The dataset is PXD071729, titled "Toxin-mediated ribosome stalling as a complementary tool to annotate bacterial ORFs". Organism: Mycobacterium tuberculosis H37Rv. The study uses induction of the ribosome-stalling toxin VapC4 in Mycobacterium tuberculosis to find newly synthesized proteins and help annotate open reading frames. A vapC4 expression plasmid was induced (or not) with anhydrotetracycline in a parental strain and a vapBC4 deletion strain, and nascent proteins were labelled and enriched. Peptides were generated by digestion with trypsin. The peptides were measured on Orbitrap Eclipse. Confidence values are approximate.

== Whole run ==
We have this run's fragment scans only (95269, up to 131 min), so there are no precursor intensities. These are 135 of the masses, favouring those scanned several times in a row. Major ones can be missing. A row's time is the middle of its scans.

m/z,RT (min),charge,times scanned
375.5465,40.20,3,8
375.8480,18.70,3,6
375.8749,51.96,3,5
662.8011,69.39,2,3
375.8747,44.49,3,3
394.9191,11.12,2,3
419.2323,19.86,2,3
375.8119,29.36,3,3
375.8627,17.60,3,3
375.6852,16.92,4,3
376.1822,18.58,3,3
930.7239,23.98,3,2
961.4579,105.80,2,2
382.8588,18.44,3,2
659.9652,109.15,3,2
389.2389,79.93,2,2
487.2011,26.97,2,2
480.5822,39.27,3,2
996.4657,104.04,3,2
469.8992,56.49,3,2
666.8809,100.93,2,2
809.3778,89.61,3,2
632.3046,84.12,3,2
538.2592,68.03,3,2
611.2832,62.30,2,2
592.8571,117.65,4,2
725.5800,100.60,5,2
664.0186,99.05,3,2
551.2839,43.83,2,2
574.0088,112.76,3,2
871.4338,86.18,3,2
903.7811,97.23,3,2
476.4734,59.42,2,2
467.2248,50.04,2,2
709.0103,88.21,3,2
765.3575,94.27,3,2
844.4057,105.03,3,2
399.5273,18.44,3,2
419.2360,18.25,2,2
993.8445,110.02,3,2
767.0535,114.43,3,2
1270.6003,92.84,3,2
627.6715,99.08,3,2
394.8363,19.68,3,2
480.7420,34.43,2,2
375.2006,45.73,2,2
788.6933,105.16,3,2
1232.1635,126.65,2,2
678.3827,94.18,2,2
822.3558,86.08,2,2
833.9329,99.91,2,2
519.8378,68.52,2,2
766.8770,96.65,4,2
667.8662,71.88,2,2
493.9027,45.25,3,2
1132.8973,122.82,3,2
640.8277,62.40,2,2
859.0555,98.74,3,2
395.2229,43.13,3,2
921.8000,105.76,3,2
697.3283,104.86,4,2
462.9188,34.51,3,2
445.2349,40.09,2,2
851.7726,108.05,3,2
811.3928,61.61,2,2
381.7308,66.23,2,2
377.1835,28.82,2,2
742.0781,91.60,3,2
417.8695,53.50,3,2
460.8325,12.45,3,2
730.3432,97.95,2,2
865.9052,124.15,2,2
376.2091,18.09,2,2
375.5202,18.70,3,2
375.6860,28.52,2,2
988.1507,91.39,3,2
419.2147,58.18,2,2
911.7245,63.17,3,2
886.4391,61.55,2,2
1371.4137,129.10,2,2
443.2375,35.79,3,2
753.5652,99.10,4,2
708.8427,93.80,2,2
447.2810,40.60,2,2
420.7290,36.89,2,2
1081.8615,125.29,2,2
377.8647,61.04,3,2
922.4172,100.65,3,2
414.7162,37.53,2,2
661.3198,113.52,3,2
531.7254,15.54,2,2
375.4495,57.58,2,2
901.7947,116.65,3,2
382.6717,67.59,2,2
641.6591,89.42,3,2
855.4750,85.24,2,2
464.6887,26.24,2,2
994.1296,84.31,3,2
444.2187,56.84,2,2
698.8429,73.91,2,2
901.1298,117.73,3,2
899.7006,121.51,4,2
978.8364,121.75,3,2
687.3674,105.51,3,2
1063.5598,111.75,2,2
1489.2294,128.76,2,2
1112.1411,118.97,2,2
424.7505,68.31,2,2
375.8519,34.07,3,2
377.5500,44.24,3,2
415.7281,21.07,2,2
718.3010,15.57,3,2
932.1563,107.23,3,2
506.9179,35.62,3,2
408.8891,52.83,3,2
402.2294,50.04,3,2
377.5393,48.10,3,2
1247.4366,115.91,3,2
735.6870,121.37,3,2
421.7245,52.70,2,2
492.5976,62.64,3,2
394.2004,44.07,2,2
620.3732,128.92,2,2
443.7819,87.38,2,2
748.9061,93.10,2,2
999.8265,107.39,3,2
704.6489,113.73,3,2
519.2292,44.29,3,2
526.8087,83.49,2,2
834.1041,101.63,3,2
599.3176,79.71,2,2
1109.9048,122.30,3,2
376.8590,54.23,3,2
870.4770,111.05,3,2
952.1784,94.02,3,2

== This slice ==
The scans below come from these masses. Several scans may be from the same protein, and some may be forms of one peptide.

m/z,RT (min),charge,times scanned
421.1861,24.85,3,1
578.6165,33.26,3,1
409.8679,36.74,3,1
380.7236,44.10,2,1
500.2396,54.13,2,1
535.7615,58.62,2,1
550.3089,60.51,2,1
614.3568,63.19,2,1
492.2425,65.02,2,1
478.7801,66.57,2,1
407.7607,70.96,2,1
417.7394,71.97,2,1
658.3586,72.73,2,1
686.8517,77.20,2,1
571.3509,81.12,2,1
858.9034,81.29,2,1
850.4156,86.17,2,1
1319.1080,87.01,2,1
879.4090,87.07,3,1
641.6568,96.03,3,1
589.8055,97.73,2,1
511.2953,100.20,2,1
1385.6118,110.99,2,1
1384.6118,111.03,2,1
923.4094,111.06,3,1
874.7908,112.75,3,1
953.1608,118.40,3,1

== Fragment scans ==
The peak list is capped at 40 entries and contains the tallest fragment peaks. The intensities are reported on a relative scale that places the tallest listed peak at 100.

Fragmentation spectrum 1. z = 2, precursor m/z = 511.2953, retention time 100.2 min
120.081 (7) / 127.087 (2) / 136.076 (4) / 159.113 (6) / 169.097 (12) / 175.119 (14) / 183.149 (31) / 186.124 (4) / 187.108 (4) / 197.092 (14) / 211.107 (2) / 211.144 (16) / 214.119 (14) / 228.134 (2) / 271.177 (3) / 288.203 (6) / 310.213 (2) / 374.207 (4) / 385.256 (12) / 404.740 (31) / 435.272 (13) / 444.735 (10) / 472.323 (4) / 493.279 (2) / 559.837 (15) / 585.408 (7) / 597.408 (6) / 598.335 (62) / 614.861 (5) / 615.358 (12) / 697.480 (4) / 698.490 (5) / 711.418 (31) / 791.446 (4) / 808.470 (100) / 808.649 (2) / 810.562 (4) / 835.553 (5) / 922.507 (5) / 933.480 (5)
Annotated peaks: 175.12 (y1); 288.20 (y2); 435.27 (y3); 598.34 (y4); 711.42 (y5); 808.47 (y6); 404.74 (y6++); 922.51 (y7); 214.12 (b2); 271.18 (y2-NH3); 791.45 (y6-NH3); 197.09 (b2-NH3); 186.12 (a2); 183.15 (int(PL-CO)); 211.14 (int(PL)); 374.21 (int(PLY)); 120.08 (imm F); 136.08 (imm Y)
Peptide candidates:
  VNPLYFLR (confident)
Source protein: Deazaflavin-dependent nitroreductase (ddn, P9WP15)

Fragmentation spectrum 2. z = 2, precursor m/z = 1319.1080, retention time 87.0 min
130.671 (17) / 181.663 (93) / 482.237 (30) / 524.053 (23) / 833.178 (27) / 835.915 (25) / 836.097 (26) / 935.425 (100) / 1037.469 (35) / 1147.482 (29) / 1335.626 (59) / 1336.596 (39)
Annotated peaks: 482.24 (y4); 935.43 (y9); 1335.63 (y13)
Peptide candidates:
  VLASLSDDEWNAPTTTPSGPDSYGR picked at isotope +1 (tentative)
Source protein: Conserved protein (Rv3099c, O05777), if the peptide is right

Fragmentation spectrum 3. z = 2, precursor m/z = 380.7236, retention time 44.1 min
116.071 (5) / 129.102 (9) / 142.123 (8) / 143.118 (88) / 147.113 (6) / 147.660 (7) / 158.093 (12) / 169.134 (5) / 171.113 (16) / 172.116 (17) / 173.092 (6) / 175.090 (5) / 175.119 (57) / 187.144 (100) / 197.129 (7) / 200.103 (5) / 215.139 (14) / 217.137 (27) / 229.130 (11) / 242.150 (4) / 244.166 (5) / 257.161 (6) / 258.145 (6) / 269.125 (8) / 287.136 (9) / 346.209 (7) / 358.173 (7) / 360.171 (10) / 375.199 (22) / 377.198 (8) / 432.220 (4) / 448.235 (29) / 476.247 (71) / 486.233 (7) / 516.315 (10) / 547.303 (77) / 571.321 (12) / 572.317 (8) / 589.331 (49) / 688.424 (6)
Annotated peaks: 147.11 (y1); 346.21 (y3); 516.32 (y5); 129.10 (y1-H2O); 257.16 (y2-H2O); 258.15 (y2-NH3); 217.14 (a2)
Peptide candidates:
  MIGIAQK (leaning)
  GLLTAER picked at isotope +1 (doubtful)
Source protein: KsdD-like steroid dehydrogenase Rv0785 (Rv0785, P71838) (or a close relative), if the peptide is right

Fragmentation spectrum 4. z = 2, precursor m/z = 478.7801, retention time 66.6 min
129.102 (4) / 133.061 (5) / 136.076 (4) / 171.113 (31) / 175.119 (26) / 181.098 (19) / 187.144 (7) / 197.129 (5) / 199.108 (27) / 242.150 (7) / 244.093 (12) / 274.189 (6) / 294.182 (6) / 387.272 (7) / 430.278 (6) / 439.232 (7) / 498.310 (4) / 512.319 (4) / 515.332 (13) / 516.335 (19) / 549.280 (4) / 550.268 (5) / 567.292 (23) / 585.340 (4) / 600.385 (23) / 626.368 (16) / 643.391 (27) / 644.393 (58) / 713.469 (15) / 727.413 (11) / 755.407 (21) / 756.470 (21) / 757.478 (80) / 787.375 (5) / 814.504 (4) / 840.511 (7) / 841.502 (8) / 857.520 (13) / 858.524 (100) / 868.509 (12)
Annotated peaks: 175.12 (y1); 430.28 (y4); 600.39 (y6); 713.47 (y7); 244.09 (b2)
Peptide candidates:
  DQIGLAIAR (fairly confident)
Source protein: Conserved protein (Rv0546c, O06412)
Probable second peptide in the scan: PTIQQLVR [z=2] - 199.11 (b2); 274.19 (y2); 387.27 (y3); 515.33 (y4); 643.39 (y5); 756.47 (y6); 857.52 (y7)

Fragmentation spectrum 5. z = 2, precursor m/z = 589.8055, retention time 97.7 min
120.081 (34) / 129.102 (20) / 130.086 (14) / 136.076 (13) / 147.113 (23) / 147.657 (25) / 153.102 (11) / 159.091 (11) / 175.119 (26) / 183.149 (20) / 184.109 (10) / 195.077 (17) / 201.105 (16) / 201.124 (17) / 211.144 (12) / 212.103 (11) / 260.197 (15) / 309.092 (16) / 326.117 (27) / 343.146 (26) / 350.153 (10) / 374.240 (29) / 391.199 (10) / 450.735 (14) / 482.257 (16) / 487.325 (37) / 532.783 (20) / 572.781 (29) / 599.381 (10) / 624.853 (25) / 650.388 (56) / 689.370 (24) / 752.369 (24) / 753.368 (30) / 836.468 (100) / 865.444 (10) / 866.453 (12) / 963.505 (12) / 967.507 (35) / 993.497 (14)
Annotated peaks: 147.11 (y1); 260.20 (y2); 374.24 (y3); 487.33 (y4); 650.39 (y5); 836.47 (y6); 967.51 (y7); 532.78 (y8++); 212.10 (b2); 343.15 (b3); 129.10 (y1-H2O); 130.09 (y1-NH3); 195.08 (b2-NH3); 326.12 (b3-NH3); 184.11 (a2); 350.15 (int(WY)); 391.20 (int(YLN)); 136.08 (imm Y); 159.09 (imm W)
Peptide candidates:
  NPMWYLNLK (confident)
Source protein: Deazaflavin-dependent nitroreductase (ddn, P9WP15)

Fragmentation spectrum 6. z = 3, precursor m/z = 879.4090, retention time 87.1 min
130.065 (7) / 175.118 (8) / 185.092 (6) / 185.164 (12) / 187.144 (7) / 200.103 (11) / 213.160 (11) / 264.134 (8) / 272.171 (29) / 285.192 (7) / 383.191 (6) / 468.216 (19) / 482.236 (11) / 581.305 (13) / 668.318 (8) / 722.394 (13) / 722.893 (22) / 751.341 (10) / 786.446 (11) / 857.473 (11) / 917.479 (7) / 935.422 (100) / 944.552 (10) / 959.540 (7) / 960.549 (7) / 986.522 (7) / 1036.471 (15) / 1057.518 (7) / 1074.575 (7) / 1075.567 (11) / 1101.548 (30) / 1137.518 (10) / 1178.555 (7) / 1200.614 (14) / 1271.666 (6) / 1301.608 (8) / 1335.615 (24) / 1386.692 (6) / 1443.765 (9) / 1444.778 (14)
Annotated peaks: 175.12 (y1); 482.24 (y4); 751.34 (y7); 935.42 (y9); 468.22 (y9++); 1036.47 (y10); 1137.52 (y11); 1335.62 (y13); 668.32 (y13++); 213.16 (b2); 1301.61 (b12); 185.16 (a2); 185.09 (int(PS))
Peptide candidates:
  VLASLSDDEWNAPTTTPSGPDSYGR (fairly confident)
Source protein: Conserved protein (Rv3099c, O05777)

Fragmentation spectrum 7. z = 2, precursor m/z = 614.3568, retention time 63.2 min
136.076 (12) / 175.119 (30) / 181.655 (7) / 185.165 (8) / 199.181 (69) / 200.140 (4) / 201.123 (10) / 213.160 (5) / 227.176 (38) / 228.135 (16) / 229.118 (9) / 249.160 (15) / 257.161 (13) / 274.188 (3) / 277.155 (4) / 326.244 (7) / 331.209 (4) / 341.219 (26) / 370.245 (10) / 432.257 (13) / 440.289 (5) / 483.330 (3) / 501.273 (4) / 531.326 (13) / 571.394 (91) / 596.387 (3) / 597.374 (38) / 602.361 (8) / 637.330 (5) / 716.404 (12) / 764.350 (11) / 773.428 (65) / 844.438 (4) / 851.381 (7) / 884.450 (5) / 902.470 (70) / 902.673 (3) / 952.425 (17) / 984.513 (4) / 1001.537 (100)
Annotated peaks: 175.12 (y1); 274.19 (y2); 331.21 (y3); 432.26 (y4); 531.33 (y5); 602.36 (y6); 716.40 (y7); 773.43 (y8); 902.47 (y9); 1001.54 (y10); 501.27 (y10++); 227.18 (b2); 326.24 (b3); 257.16 (y2-NH3); 984.51 (y10-NH3); 199.18 (a2); 185.17 (int(IV-CO)); 201.12 (int(VT)); 213.16 (int(IV)); 229.12 (int(VE))
Peptide candidates:
  LIVEGNAVTGVR (confident)
Source protein: KsdD-like steroid dehydrogenase Rv0785 (Rv0785, P71838) (or a close relative)

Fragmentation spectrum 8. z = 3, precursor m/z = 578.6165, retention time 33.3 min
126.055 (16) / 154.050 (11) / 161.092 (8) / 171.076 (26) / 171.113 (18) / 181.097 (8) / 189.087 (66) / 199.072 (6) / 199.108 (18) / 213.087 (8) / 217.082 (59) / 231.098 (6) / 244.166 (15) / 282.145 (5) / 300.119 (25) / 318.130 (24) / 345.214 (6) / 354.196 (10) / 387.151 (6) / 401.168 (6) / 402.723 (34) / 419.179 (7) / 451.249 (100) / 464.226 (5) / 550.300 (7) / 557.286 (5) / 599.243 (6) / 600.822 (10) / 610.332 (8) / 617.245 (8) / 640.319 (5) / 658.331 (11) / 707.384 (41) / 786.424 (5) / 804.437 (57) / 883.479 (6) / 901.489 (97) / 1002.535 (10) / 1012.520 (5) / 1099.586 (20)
Annotated peaks: 244.17 (y2); 345.21 (y3); 610.33 (y5); 707.38 (y6); 354.20 (y6++); 804.44 (y7); 402.72 (y7++); 901.49 (y8); 451.25 (y8++); 1002.54 (y9); 1099.59 (y10); 550.30 (y10++); 600.82 (y11++); 217.08 (b2); 318.13 (b3); 786.42 (y7-H2O); 883.48 (y8-H2O); 199.07 (b2-H2O); 300.12 (b3-H2O); 387.15 (b4-H2O); 617.25 (b6-H2O); 189.09 (a2); 171.11 (int(TP-CO)); 181.10 (int(TP-H2O)); 199.11 (int(TP)); 213.09 (int(ET-H2O)); 231.10 (int(ET)); 419.18 (int(TSET)); 464.23 (int(PHQT)); 557.29 (int(PPPHQ)); 658.33 (int(PPPHQT))
Peptide candidates:
  SETSETPTPPPHQTPK (confident)
Source protein: Conserved hypothetical proline rich protein (Rv3706c, I6X849)

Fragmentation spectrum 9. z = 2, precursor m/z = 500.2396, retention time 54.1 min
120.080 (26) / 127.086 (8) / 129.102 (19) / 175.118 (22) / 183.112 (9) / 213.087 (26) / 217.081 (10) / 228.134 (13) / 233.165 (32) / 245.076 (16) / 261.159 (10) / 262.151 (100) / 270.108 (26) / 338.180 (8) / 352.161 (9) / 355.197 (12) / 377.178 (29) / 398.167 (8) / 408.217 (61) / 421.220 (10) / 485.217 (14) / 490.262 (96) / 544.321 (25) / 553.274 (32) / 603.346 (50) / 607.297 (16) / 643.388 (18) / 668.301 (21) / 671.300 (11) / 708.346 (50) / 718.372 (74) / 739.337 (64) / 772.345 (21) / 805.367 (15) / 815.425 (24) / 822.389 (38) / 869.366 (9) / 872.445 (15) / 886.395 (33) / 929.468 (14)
Annotated peaks: 175.12 (y1); 338.18 (y2); 485.22 (y3); 671.30 (y4); 772.35 (y5); 886.40 (y6); 228.13 (b2); 421.22 (y3-CH4SO); 607.30 (y4-CH4SO); 708.35 (y5-CH4SO); 822.39 (y6-CH4SO); 869.37 (y6-NH3)
Peptide candidates:
  INTWM(+15.99)YR (fairly confident)
Source protein: Deazaflavin-dependent nitroreductase (ddn, P9WP15)
Probable second peptide in the scan: AGGPDILDSR [z=2] - 262.15 (y2); 377.18 (y3); 398.17 (b5); 490.26 (y4); 603.35 (y5); 718.37 (y6); 815.43 (y7); 872.45 (y8); 929.47 (y9)

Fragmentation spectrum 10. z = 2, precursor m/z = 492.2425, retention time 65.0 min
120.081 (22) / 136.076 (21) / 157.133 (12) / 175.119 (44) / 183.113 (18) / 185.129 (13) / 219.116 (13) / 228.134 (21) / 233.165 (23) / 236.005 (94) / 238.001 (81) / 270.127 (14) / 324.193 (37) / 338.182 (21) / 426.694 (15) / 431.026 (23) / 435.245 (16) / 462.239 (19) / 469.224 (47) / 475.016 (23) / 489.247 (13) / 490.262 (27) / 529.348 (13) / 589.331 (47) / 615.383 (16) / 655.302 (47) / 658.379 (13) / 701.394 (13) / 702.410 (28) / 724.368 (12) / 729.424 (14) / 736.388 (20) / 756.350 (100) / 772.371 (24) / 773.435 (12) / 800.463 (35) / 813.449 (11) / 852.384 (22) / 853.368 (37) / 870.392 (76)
Against scan 9, the neutral mass is about 15.99 Da lighter. Shared peaks include scan 9's b2, y1 and y2. Shifted by that mass: scan 9's y3 to 469.22, y4 to 655.30, y5 to 756.35, y6 to 870.39.
Annotated peaks: 175.12 (y1); 338.18 (y2); 469.22 (y3); 655.30 (y4); 756.35 (y5); 870.39 (y6); 228.13 (b2); 852.38 (y6-H2O); 853.37 (y6-NH3); 426.69 (y6-H2O++); 136.08 (imm Y)
Peptide candidates:
  INTWMYR (confident)
Source protein: Deazaflavin-dependent nitroreductase (ddn, P9WP15)

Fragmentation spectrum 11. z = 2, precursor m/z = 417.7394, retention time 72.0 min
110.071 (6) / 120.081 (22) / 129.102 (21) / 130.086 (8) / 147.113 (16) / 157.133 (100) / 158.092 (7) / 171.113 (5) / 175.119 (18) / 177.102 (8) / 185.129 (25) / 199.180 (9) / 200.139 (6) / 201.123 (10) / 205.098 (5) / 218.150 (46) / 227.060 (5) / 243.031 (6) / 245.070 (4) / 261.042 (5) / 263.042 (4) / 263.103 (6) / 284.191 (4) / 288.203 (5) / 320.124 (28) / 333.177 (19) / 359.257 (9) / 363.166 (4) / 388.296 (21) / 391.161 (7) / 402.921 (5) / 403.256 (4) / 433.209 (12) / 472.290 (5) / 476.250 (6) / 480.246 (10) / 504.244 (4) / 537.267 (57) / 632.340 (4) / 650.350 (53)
Annotated peaks: 147.11 (y1); 218.15 (y2); 333.18 (y3); 480.25 (y4); 537.27 (y5); 650.35 (y6); 185.13 (b2); 129.10 (y1-H2O); 130.09 (y1-NH3); 200.14 (y2-H2O); 201.12 (y2-NH3); 632.34 (y6-H2O); 157.13 (a2); 171.11 (int(LG)); 177.10 (int(GF-CO)); 205.10 (int(GF)); 263.10 (int(FD)); 320.12 (int(GFD)); 391.16 (int(GFDA)); 433.21 (int(LGFD)); 120.08 (imm F)
Peptide candidates:
  ALLGFDAK (confident)
Source protein: Hydrolase (Rv3626c, O06381)

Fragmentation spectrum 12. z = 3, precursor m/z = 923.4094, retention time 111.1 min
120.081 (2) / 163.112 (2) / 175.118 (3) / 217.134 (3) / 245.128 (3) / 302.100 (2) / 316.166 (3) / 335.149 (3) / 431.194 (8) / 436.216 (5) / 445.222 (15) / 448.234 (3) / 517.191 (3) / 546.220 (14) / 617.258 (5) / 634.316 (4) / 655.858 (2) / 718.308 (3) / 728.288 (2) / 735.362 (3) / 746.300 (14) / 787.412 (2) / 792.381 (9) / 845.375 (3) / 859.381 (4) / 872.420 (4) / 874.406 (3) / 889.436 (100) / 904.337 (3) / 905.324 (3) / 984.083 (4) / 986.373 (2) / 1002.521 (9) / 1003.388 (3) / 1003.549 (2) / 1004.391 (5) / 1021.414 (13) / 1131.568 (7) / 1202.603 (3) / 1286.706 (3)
Annotated peaks: 175.12 (y1); 335.15 (y2); 448.23 (y3); 634.32 (y4); 735.36 (y5); 792.38 (y6); 889.44 (y7); 445.22 (y7++); 1002.52 (y8); 1131.57 (y9); 1202.60 (y10); 874.41 (y15++); 517.19 (b5); 1021.41 (b9); 872.42 (y7-NH3); 436.22 (y7-H2O++); 904.34 (b8-H2O); 905.32 (b8-NH3); 1003.39 (b9-H2O); 1004.39 (b9-NH3); 217.13 (int(PF-CO)); 245.13 (int(PF)); 302.10 (int(ADD)); 316.17 (int(PFA)); 431.19 (int(PFAD)); 546.22 (int(PFADD)); 617.26 (int(PFADDA)); 120.08 (imm F)
Peptide candidates:
  TDNGEEFEVPFADDAEIPGTWLC(+57.02)R (confident)
Source protein: RNA polymerase-binding protein RbpA (rbpA, P9WHJ5)

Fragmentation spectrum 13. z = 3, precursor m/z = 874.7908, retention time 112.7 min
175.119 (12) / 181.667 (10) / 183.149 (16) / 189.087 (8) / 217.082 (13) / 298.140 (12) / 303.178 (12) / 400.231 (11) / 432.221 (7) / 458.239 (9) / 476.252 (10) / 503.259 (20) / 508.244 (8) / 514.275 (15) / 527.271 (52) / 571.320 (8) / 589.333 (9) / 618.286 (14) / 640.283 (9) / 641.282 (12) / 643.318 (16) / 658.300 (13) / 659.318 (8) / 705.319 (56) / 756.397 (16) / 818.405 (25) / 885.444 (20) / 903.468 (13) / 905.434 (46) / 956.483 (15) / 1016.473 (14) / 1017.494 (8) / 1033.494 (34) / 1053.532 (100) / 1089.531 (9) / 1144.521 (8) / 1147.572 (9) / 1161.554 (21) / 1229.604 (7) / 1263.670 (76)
Annotated peaks: 175.12 (y1); 303.18 (y2); 400.23 (y3); 514.28 (y4); 643.32 (y5); 756.40 (y6); 885.44 (y7); 956.48 (y8); 1053.53 (y9); 527.27 (y9++); 1263.67 (y11); 476.25 (b4); 589.33 (b5); 458.24 (b4-H2O); 571.32 (b5-H2O); 298.14 (int(PAE))
Peptide candidates:
  LFNTIWSGPETLPLPAEIENPQR (confident)
Source protein: Hydrolase (Rv3626c, O06381)

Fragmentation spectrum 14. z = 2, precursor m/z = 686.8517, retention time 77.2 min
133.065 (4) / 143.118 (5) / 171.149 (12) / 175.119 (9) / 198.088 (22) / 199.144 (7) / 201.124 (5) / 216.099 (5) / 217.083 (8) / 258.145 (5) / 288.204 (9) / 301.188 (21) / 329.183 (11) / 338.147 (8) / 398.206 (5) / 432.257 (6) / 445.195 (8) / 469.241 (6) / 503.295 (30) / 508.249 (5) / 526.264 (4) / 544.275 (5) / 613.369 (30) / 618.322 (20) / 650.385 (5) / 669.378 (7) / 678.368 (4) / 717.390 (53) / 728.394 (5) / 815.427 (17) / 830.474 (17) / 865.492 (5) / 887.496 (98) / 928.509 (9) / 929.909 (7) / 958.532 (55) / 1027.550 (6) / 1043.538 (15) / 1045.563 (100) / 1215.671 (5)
Annotated peaks: 175.12 (y1); 613.37 (y5); 728.39 (y6); 815.43 (y7); 928.51 (y8); 1043.54 (y9); 217.08 (b2); 445.20 (b4)
Peptide candidates:
  TDIDLSDPEIVR (confident)
Source protein: Type B diterpene cyclase (Rv3377c, O50406)
Probable second peptide in the scan: ASGLSAGIVDAGLSR [z=2] - 216.10 (b3); 329.18 (b4); 432.26 (y4); 503.30 (y5); 544.28 (b7); 618.32 (y6); 717.39 (y7); 830.47 (y8); 887.50 (y9); 958.53 (y10); 1045.56 (y11); 1215.67 (y13)

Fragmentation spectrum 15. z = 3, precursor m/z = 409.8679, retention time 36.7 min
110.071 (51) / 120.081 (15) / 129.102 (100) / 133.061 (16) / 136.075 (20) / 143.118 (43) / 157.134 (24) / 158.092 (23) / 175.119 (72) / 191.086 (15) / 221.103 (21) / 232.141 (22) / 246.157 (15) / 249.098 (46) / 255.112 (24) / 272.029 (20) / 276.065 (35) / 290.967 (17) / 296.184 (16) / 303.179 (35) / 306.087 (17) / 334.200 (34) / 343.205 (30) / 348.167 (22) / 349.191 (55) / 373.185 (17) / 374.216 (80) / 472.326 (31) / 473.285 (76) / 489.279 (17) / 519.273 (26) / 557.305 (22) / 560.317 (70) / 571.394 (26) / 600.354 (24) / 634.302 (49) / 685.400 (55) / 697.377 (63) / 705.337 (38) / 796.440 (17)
Annotated peaks: 175.12 (y1); 489.28 (y4); 560.32 (y5); 697.38 (y6); 349.19 (y6++); 796.44 (y7); 158.09 (y1-NH3); 129.10 (a2); 110.07 (imm H)
Peptide candidates:
  GVDC(+57.02)VHANSLR (confident)
Source protein: KsdD-like steroid dehydrogenase Rv0785 (Rv0785, P71838)

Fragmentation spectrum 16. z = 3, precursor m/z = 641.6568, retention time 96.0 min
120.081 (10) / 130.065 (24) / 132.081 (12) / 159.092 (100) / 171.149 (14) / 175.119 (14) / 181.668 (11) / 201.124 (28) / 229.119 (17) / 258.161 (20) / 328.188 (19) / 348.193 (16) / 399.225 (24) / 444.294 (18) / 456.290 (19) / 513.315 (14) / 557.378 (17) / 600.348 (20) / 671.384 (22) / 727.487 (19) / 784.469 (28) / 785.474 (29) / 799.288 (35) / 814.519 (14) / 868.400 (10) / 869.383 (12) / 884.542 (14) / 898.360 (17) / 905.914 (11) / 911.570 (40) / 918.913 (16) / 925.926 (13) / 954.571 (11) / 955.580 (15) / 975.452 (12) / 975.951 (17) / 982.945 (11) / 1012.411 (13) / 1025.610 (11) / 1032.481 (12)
Annotated peaks: 175.12 (y1); 444.29 (y4); 557.38 (y5); 727.49 (y7); 814.52 (y8); 911.57 (y9); 456.29 (y9++); 1025.61 (y10); 513.32 (y10++); 799.29 (b8); 898.36 (b9); 1012.41 (b10)
Peptide candidates:
  GHGTDDSEVNPSGILGLVR (fairly confident)
Source protein: Hydrolase (Rv3626c, O06381)
Probable second peptide in the scan: DIVAVIASPLQR [z=2] - 229.12 (b2); 328.19 (b3); 399.23 (b4); 600.35 (y5); 671.38 (y6); 784.47 (y7); 954.57 (y9)

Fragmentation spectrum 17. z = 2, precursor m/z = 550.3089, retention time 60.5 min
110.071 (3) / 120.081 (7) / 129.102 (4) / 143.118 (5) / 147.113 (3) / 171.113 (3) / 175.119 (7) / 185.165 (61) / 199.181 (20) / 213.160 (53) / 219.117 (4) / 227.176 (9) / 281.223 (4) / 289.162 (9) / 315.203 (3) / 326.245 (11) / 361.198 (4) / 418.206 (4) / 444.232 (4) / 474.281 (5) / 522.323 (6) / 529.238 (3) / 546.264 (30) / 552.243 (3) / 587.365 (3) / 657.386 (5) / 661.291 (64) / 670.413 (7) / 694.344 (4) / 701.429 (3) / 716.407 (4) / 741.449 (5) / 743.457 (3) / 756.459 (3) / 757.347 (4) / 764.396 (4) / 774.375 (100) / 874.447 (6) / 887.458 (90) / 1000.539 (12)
Annotated peaks: 175.12 (y1); 289.16 (y2); 418.21 (y3); 546.26 (y4); 661.29 (y5); 774.38 (y6); 887.46 (y7); 444.23 (y7++); 1000.54 (y8); 213.16 (b2); 326.25 (b3); 529.24 (y4-NH3); 757.35 (y6-NH3); 185.17 (a2); 199.18 (int(LI-CO)); 227.18 (int(LI))
Peptide candidates:
  VLILDQENR (confident)
Source protein: KsdD-like steroid dehydrogenase Rv0785 (Rv0785, P71838) (or a close relative)

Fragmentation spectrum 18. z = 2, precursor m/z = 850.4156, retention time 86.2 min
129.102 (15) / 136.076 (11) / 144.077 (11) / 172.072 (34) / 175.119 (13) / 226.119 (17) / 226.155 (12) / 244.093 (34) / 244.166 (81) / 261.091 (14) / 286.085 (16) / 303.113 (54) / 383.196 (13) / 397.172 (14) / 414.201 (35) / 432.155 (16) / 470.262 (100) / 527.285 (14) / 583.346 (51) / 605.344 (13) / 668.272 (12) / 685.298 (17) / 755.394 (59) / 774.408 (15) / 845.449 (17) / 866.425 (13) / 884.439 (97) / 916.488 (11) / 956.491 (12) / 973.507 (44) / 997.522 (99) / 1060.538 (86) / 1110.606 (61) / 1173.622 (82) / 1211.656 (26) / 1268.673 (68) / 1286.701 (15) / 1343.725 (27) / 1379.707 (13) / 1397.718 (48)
Annotated peaks: 244.17 (y2); 470.26 (y4); 583.35 (y5); 755.39 (y7); 884.44 (y8); 997.52 (y9); 1110.61 (y10); 1211.66 (y11); 1268.67 (y12); 1397.72 (y13); 172.07 (b2); 303.11 (b3); 432.16 (b4); 129.10 (y1-H2O); 226.16 (y2-H2O); 866.43 (y8-H2O); 1379.71 (y13-H2O); 286.09 (b3-NH3); 685.30 (b7-H2O); 144.08 (a2); 261.09 (int(ME)); 383.20 (int(GDLP))
Peptide candidates:
  NGMEGTLIEGDLPEPK (confident)
Source protein: RNA polymerase-binding protein RbpA (rbpA, P9WHJ5)
Probable second peptide in the scan: DQLGIISGAAQSEALAR [z=2] - 175.12 (y1); 244.09 (b2); 414.20 (b4); 527.29 (b5); 774.41 (y7); 845.45 (y8); 916.49 (y9); 973.51 (y10); 1060.54 (y11); 1173.62 (y12); 1286.70 (y13); 1343.73 (y14)

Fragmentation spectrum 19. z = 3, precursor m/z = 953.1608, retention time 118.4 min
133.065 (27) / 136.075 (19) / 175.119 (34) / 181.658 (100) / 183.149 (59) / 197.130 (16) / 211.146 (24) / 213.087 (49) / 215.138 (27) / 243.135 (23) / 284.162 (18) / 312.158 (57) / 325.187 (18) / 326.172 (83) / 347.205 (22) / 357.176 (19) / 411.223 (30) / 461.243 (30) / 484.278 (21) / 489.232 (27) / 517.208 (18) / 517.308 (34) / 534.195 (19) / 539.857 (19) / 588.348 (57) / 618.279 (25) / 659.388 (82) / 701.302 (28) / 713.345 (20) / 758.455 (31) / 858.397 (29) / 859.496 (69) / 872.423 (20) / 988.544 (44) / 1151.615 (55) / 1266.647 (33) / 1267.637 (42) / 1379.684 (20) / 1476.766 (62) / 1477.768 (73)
Annotated peaks: 175.12 (y1); 347.21 (y3); 517.31 (y5); 588.35 (y6); 659.39 (y7); 758.46 (y8); 859.50 (y9); 988.54 (y10); 1151.62 (y11); 1266.65 (y12); 1476.77 (y14); 243.14 (b2); 484.28 (b5); 858.40 (b8); 215.14 (a2); 183.15 (int(LP-CO)); 197.13 (int(VP)); 211.15 (int(LP)); 213.09 (int(PD)); 312.16 (int(PDV)); 326.17 (int(LPD)); 357.18 (int(NEL)); 411.22 (int(PDVV)); 489.23 (int(PLDY)); 618.28 (int(PLDYE)); 136.08 (imm Y); 1477.77 (y14 M+1)
Peptide candidates:
  ELVAAMNELPDVVPLDYETVAAAVTAR (confident)
Source protein: KsdD-like steroid dehydrogenase Rv0785 (Rv0785, P71838) (or a close relative)

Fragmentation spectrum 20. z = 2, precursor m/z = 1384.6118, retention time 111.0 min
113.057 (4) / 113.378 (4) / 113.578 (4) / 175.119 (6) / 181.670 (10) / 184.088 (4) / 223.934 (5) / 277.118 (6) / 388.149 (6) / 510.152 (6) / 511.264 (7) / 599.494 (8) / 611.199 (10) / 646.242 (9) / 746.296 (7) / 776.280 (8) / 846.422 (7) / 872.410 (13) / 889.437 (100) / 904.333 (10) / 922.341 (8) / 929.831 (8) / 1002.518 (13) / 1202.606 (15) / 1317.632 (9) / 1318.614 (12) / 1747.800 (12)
Same neutral mass as scan 12, in a different charge state and at about the same time. Recurring here: scan 12's y1, y7, y8 and y10.
Annotated peaks: 175.12 (y1); 889.44 (y7); 1002.52 (y8); 1202.61 (y10); 1317.63 (y11); 1747.80 (y15); 388.15 (b4); 646.24 (b6); 922.34 (b8); 872.41 (y7-NH3); 776.28 (b7-NH3); 904.33 (b8-H2O); 277.12 (int(EF))
Peptide candidates:
  TDNGEEFEVPFADDAEIPGTWLC(+57.02)R (fairly confident)
Source protein: RNA polymerase-binding protein RbpA (rbpA, P9WHJ5)

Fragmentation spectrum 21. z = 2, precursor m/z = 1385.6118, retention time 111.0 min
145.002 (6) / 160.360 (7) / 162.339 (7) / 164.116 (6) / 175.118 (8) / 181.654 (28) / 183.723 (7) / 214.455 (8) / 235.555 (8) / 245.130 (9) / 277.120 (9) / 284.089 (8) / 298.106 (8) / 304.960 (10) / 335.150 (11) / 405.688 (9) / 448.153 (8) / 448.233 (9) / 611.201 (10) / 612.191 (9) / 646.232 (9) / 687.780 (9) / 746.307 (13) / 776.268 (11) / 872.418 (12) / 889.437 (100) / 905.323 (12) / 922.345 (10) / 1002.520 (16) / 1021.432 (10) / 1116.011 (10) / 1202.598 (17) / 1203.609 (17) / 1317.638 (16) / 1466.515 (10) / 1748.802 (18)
Annotated peaks: 175.12 (y1); 335.15 (y2); 448.23 (y3); 889.44 (y7); 1002.52 (y8); 1202.60 (y10); 1317.64 (y11); 646.23 (b6); 922.35 (b8); 872.42 (y7-NH3); 776.27 (b7-NH3); 905.32 (b8-NH3); 245.13 (int(PF)); 277.12 (int(EF)); 1203.61 (y10 M+1)
Peptide candidates:
  TDNGEEFEVPFADDAEIPGTWLC(+57.02)R picked at isotope +2 (fairly confident)
Source protein: RNA polymerase-binding protein RbpA (rbpA, P9WHJ5)

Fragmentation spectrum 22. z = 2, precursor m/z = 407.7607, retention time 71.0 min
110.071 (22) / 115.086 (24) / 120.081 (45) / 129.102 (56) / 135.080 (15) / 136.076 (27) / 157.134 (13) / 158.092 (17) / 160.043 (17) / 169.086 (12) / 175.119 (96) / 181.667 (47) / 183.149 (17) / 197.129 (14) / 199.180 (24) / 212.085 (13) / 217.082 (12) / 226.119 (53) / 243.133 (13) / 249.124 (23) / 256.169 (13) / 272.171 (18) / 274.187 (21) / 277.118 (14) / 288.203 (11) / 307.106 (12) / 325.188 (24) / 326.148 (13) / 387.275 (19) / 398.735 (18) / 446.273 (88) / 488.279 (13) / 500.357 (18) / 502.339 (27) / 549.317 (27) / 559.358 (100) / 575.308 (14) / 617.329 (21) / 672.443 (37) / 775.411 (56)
Annotated peaks: 175.12 (y1); 288.20 (y2); 446.27 (y4); 559.36 (y5); 672.44 (y6); 256.17 (b3); 158.09 (y1-NH3); 115.09 (a2)
Peptide candidates:
  AAILSALR (fairly confident)
Source protein: Type B diterpene cyclase (Rv3377c, O50406)

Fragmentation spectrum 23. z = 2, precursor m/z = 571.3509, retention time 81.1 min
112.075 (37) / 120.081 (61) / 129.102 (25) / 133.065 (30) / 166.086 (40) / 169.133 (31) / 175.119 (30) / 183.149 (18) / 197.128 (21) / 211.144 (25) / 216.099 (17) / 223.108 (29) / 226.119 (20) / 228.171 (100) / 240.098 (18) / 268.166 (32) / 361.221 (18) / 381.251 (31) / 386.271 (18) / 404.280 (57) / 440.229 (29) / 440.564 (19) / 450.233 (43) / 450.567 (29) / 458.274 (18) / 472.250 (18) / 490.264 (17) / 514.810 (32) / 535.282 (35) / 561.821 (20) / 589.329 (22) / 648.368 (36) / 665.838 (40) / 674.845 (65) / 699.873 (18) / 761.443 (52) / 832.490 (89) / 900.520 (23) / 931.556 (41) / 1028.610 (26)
Annotated peaks: 175.12 (y1); 535.28 (y5); 648.37 (y6); 832.49 (y8); 931.56 (y9); 1028.61 (y10); 514.81 (y10++); 211.14 (b2); 381.25 (b4); 183.15 (a2); 268.17 (int(PVA))
Peptide candidates:
  IPVALLTTTGR (confident)
Source protein: Deazaflavin-dependent nitroreductase (ddn, P9WP15)

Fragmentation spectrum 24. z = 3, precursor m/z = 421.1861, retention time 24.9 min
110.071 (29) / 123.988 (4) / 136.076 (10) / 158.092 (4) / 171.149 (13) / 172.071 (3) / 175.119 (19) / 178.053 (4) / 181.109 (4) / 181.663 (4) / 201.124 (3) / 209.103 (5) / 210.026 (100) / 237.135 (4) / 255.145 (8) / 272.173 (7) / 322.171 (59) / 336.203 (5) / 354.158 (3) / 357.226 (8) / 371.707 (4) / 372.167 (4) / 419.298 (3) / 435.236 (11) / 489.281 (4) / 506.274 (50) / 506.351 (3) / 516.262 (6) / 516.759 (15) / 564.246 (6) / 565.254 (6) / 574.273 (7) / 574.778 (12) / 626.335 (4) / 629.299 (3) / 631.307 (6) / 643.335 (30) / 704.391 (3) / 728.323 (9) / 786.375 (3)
Annotated peaks: 175.12 (y1); 489.28 (y4); 626.34 (y5); 786.38 (y6); 158.09 (y1-NH3); 110.07 (imm H)
Peptide candidates:
  EC(+57.02)SVC(+57.02)HTVNR (leaning)
Source protein: CRISPR system single-strand-specific deoxyribonuclease Cas10/Csm1 (subtype III-A) (cas10, P71629), if the peptide is right
Probable second peptide in the scan: VVHAYPR [z=2] - 272.17 (y2); 336.20 (b3); 435.24 (y3); 506.27 (y4); 643.34 (y5)

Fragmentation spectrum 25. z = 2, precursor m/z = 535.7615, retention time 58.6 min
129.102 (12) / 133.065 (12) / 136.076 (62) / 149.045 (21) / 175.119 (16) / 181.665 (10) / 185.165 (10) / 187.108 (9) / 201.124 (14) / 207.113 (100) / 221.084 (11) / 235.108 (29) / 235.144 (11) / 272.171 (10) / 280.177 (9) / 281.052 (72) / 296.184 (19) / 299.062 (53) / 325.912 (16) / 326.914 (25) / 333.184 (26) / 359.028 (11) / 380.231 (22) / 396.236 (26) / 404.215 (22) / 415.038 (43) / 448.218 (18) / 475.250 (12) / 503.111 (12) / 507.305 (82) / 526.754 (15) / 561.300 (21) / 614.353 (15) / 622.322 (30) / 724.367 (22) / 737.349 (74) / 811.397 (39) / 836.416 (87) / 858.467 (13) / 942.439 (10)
Annotated peaks: 404.22 (y4); 475.25 (y5); 622.32 (y6); 737.35 (y7); 836.42 (y8); 235.11 (b2); 129.10 (y1-H2O); 207.11 (a2); 526.75 (precursor-H2O++); 136.08 (imm Y)
Peptide candidates:
  AYVDFAAGEK (confident)
Source protein: KsdD-like steroid dehydrogenase Rv0785 (Rv0785, P71838) (or a close relative)

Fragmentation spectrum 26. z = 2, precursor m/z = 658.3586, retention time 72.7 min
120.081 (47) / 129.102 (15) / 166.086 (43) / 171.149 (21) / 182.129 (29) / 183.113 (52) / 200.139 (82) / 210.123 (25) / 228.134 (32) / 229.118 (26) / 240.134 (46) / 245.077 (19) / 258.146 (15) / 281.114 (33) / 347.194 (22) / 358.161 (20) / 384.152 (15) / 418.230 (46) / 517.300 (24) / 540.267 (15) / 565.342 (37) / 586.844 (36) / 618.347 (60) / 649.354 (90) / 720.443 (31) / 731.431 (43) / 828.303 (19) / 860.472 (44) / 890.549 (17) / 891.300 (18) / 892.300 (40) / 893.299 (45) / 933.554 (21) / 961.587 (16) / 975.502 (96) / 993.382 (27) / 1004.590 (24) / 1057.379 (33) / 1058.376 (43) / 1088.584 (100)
Annotated peaks: 347.19 (y3); 418.23 (y4); 517.30 (y5); 618.35 (y6); 731.43 (y7); 860.47 (y8); 975.50 (y9); 1088.58 (y10); 228.13 (b2); 129.10 (y1-H2O); 258.15 (y2-H2O); 210.12 (b2-H2O); 200.14 (a2); 649.35 (precursor-H2O++); 229.12 (int(ID)); 245.08 (int(DE)); 358.16 (int(IDE))
Peptide candidates:
  QVIDELTVAAEK (confident)
Source protein: Hydrolase (Rv3626c, O06381)

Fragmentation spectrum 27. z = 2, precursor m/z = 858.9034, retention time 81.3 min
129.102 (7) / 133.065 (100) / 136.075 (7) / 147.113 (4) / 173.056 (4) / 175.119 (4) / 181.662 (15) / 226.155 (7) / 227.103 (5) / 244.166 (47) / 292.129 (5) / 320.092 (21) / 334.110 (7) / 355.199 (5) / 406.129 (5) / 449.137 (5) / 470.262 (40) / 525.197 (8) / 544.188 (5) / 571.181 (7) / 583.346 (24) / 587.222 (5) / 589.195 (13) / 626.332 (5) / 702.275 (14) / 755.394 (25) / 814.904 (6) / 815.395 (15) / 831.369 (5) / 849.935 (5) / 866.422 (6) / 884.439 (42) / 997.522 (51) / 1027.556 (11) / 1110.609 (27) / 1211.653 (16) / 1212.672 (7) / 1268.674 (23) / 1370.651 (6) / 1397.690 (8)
Relative to scan 18, this peptide measures about 16.98 Da heavier. The peaks in common include scan 18's y4, y5, y7, y8, y9, y10, y11 and y12. Moved by the same mass: that scan's b3 to 320.09, b4 to 449.14.
Annotated peaks: 147.11 (y1); 244.17 (y2); 470.26 (y4); 583.35 (y5); 755.39 (y7); 884.44 (y8); 997.52 (y9); 1110.61 (y10); 1211.65 (y11); 1268.67 (y12); 173.06 (b2); 320.09 (b3); 449.14 (b4); 129.10 (y1-H2O); 226.16 (y2-H2O); 355.20 (y3-H2O); 866.42 (y8-H2O); 626.33 (y12-NH3++); 589.20 (b6-H2O); 702.28 (b7-H2O); 227.10 (int(PE)); 334.11 (int(GM(+15.99)E))
Peptide candidates:
  N(+0.98)GM(+15.99)EGTLIEGDLPEPK (confident)
Source protein: RNA polymerase-binding protein RbpA (rbpA, P9WHJ5)

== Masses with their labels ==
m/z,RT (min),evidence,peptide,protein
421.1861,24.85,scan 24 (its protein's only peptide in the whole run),EC(+57.02)SVC(+57.02)HTVNR (uncertain),"cas10, if the peptide is right (rests on one peptide)"
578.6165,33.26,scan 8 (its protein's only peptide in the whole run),SETSETPTPPPHQTPK,Conserved hypothetical proline rich protein (I6X849) (rests on one peptide)
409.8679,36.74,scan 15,GVDC(+57.02)VHANSLR,Rv0785
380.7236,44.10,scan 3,MIGIAQK (uncertain),"Rv0785 (or a close relative), if the peptide is right"
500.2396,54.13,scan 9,INTWM(+15.99)YR,ddn
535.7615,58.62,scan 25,AYVDFAAGEK,Rv0785 (or a close relative)
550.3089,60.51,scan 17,VLILDQENR,Rv0785 (or a close relative)
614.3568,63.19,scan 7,LIVEGNAVTGVR,Rv0785 (or a close relative)
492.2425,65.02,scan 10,INTWMYR,ddn
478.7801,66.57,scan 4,DQIGLAIAR,Conserved protein (O06412)
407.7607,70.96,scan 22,AAILSALR,Rv3377c
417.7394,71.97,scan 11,ALLGFDAK,Hydrolase (O06381)
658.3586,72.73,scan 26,QVIDELTVAAEK,Hydrolase (O06381)
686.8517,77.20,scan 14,TDIDLSDPEIVR,Rv3377c
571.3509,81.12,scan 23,IPVALLTTTGR,ddn
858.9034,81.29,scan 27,N(+0.98)GM(+15.99)EGTLIEGDLPEPK,rbpA
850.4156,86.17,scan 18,NGMEGTLIEGDLPEPK,rbpA
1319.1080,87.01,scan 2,VLASLSDDEWNAPTTTPSGPDSYGR picked at isotope +1 (uncertain),"Conserved protein (O05777), if the peptide is right"
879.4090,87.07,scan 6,VLASLSDDEWNAPTTTPSGPDSYGR,Conserved protein (O05777)
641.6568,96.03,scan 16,GHGTDDSEVNPSGILGLVR,Hydrolase (O06381)
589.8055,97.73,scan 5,NPMWYLNLK,ddn
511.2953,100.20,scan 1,VNPLYFLR,ddn
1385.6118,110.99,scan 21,TDNGEEFEVPFADDAEIPGTWLC(+57.02)R picked at isotope +2,rbpA
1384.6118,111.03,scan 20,TDNGEEFEVPFADDAEIPGTWLC(+57.02)R,rbpA
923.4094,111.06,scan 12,TDNGEEFEVPFADDAEIPGTWLC(+57.02)R,rbpA
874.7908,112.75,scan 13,LFNTIWSGPETLPLPAEIENPQR,Hydrolase (O06381)
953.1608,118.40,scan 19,ELVAAMNELPDVVPLDYETVAAAVTAR,Rv0785 (or a close relative)

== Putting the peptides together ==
- Scans 1, 5, 9, 10 and 23: 4 peptides of Deazaflavin-dependent nitroreductase (ddn, P9WP15). These scans cover residues 24-30, 44-54, 61-68 and 85-93 of its 151 residues.
- Scans 7, 15, 17, 19 and 25: 5 peptides of KsdD-like steroid dehydrogenase Rv0785 (Rv0785, P71838). These scans cover residues 47-55, 113-122, 192-203 and 405-442 of its 566 residues. 4 of the peptides could also come from a close relative. Scan 3 may belong here too.
- Scans 11, 13, 16 and 26: 4 peptides of Hydrolase (Rv3626c, O06381). These scans cover residues 39-50, 211-229, 293-300 and 322-344 of its 350 residues.
- Scans 12, 18, 20, 21 and 27: 2 peptides of RNA polymerase-binding protein RbpA (rbpA, P9WHJ5). These scans cover residues 34-73 of its 111 residues.
- Scans 14 and 22: 2 peptides of Type B diterpene cyclase (Rv3377c, O50406). These scans cover residues 253-264 and 487-494 of its 501 residues.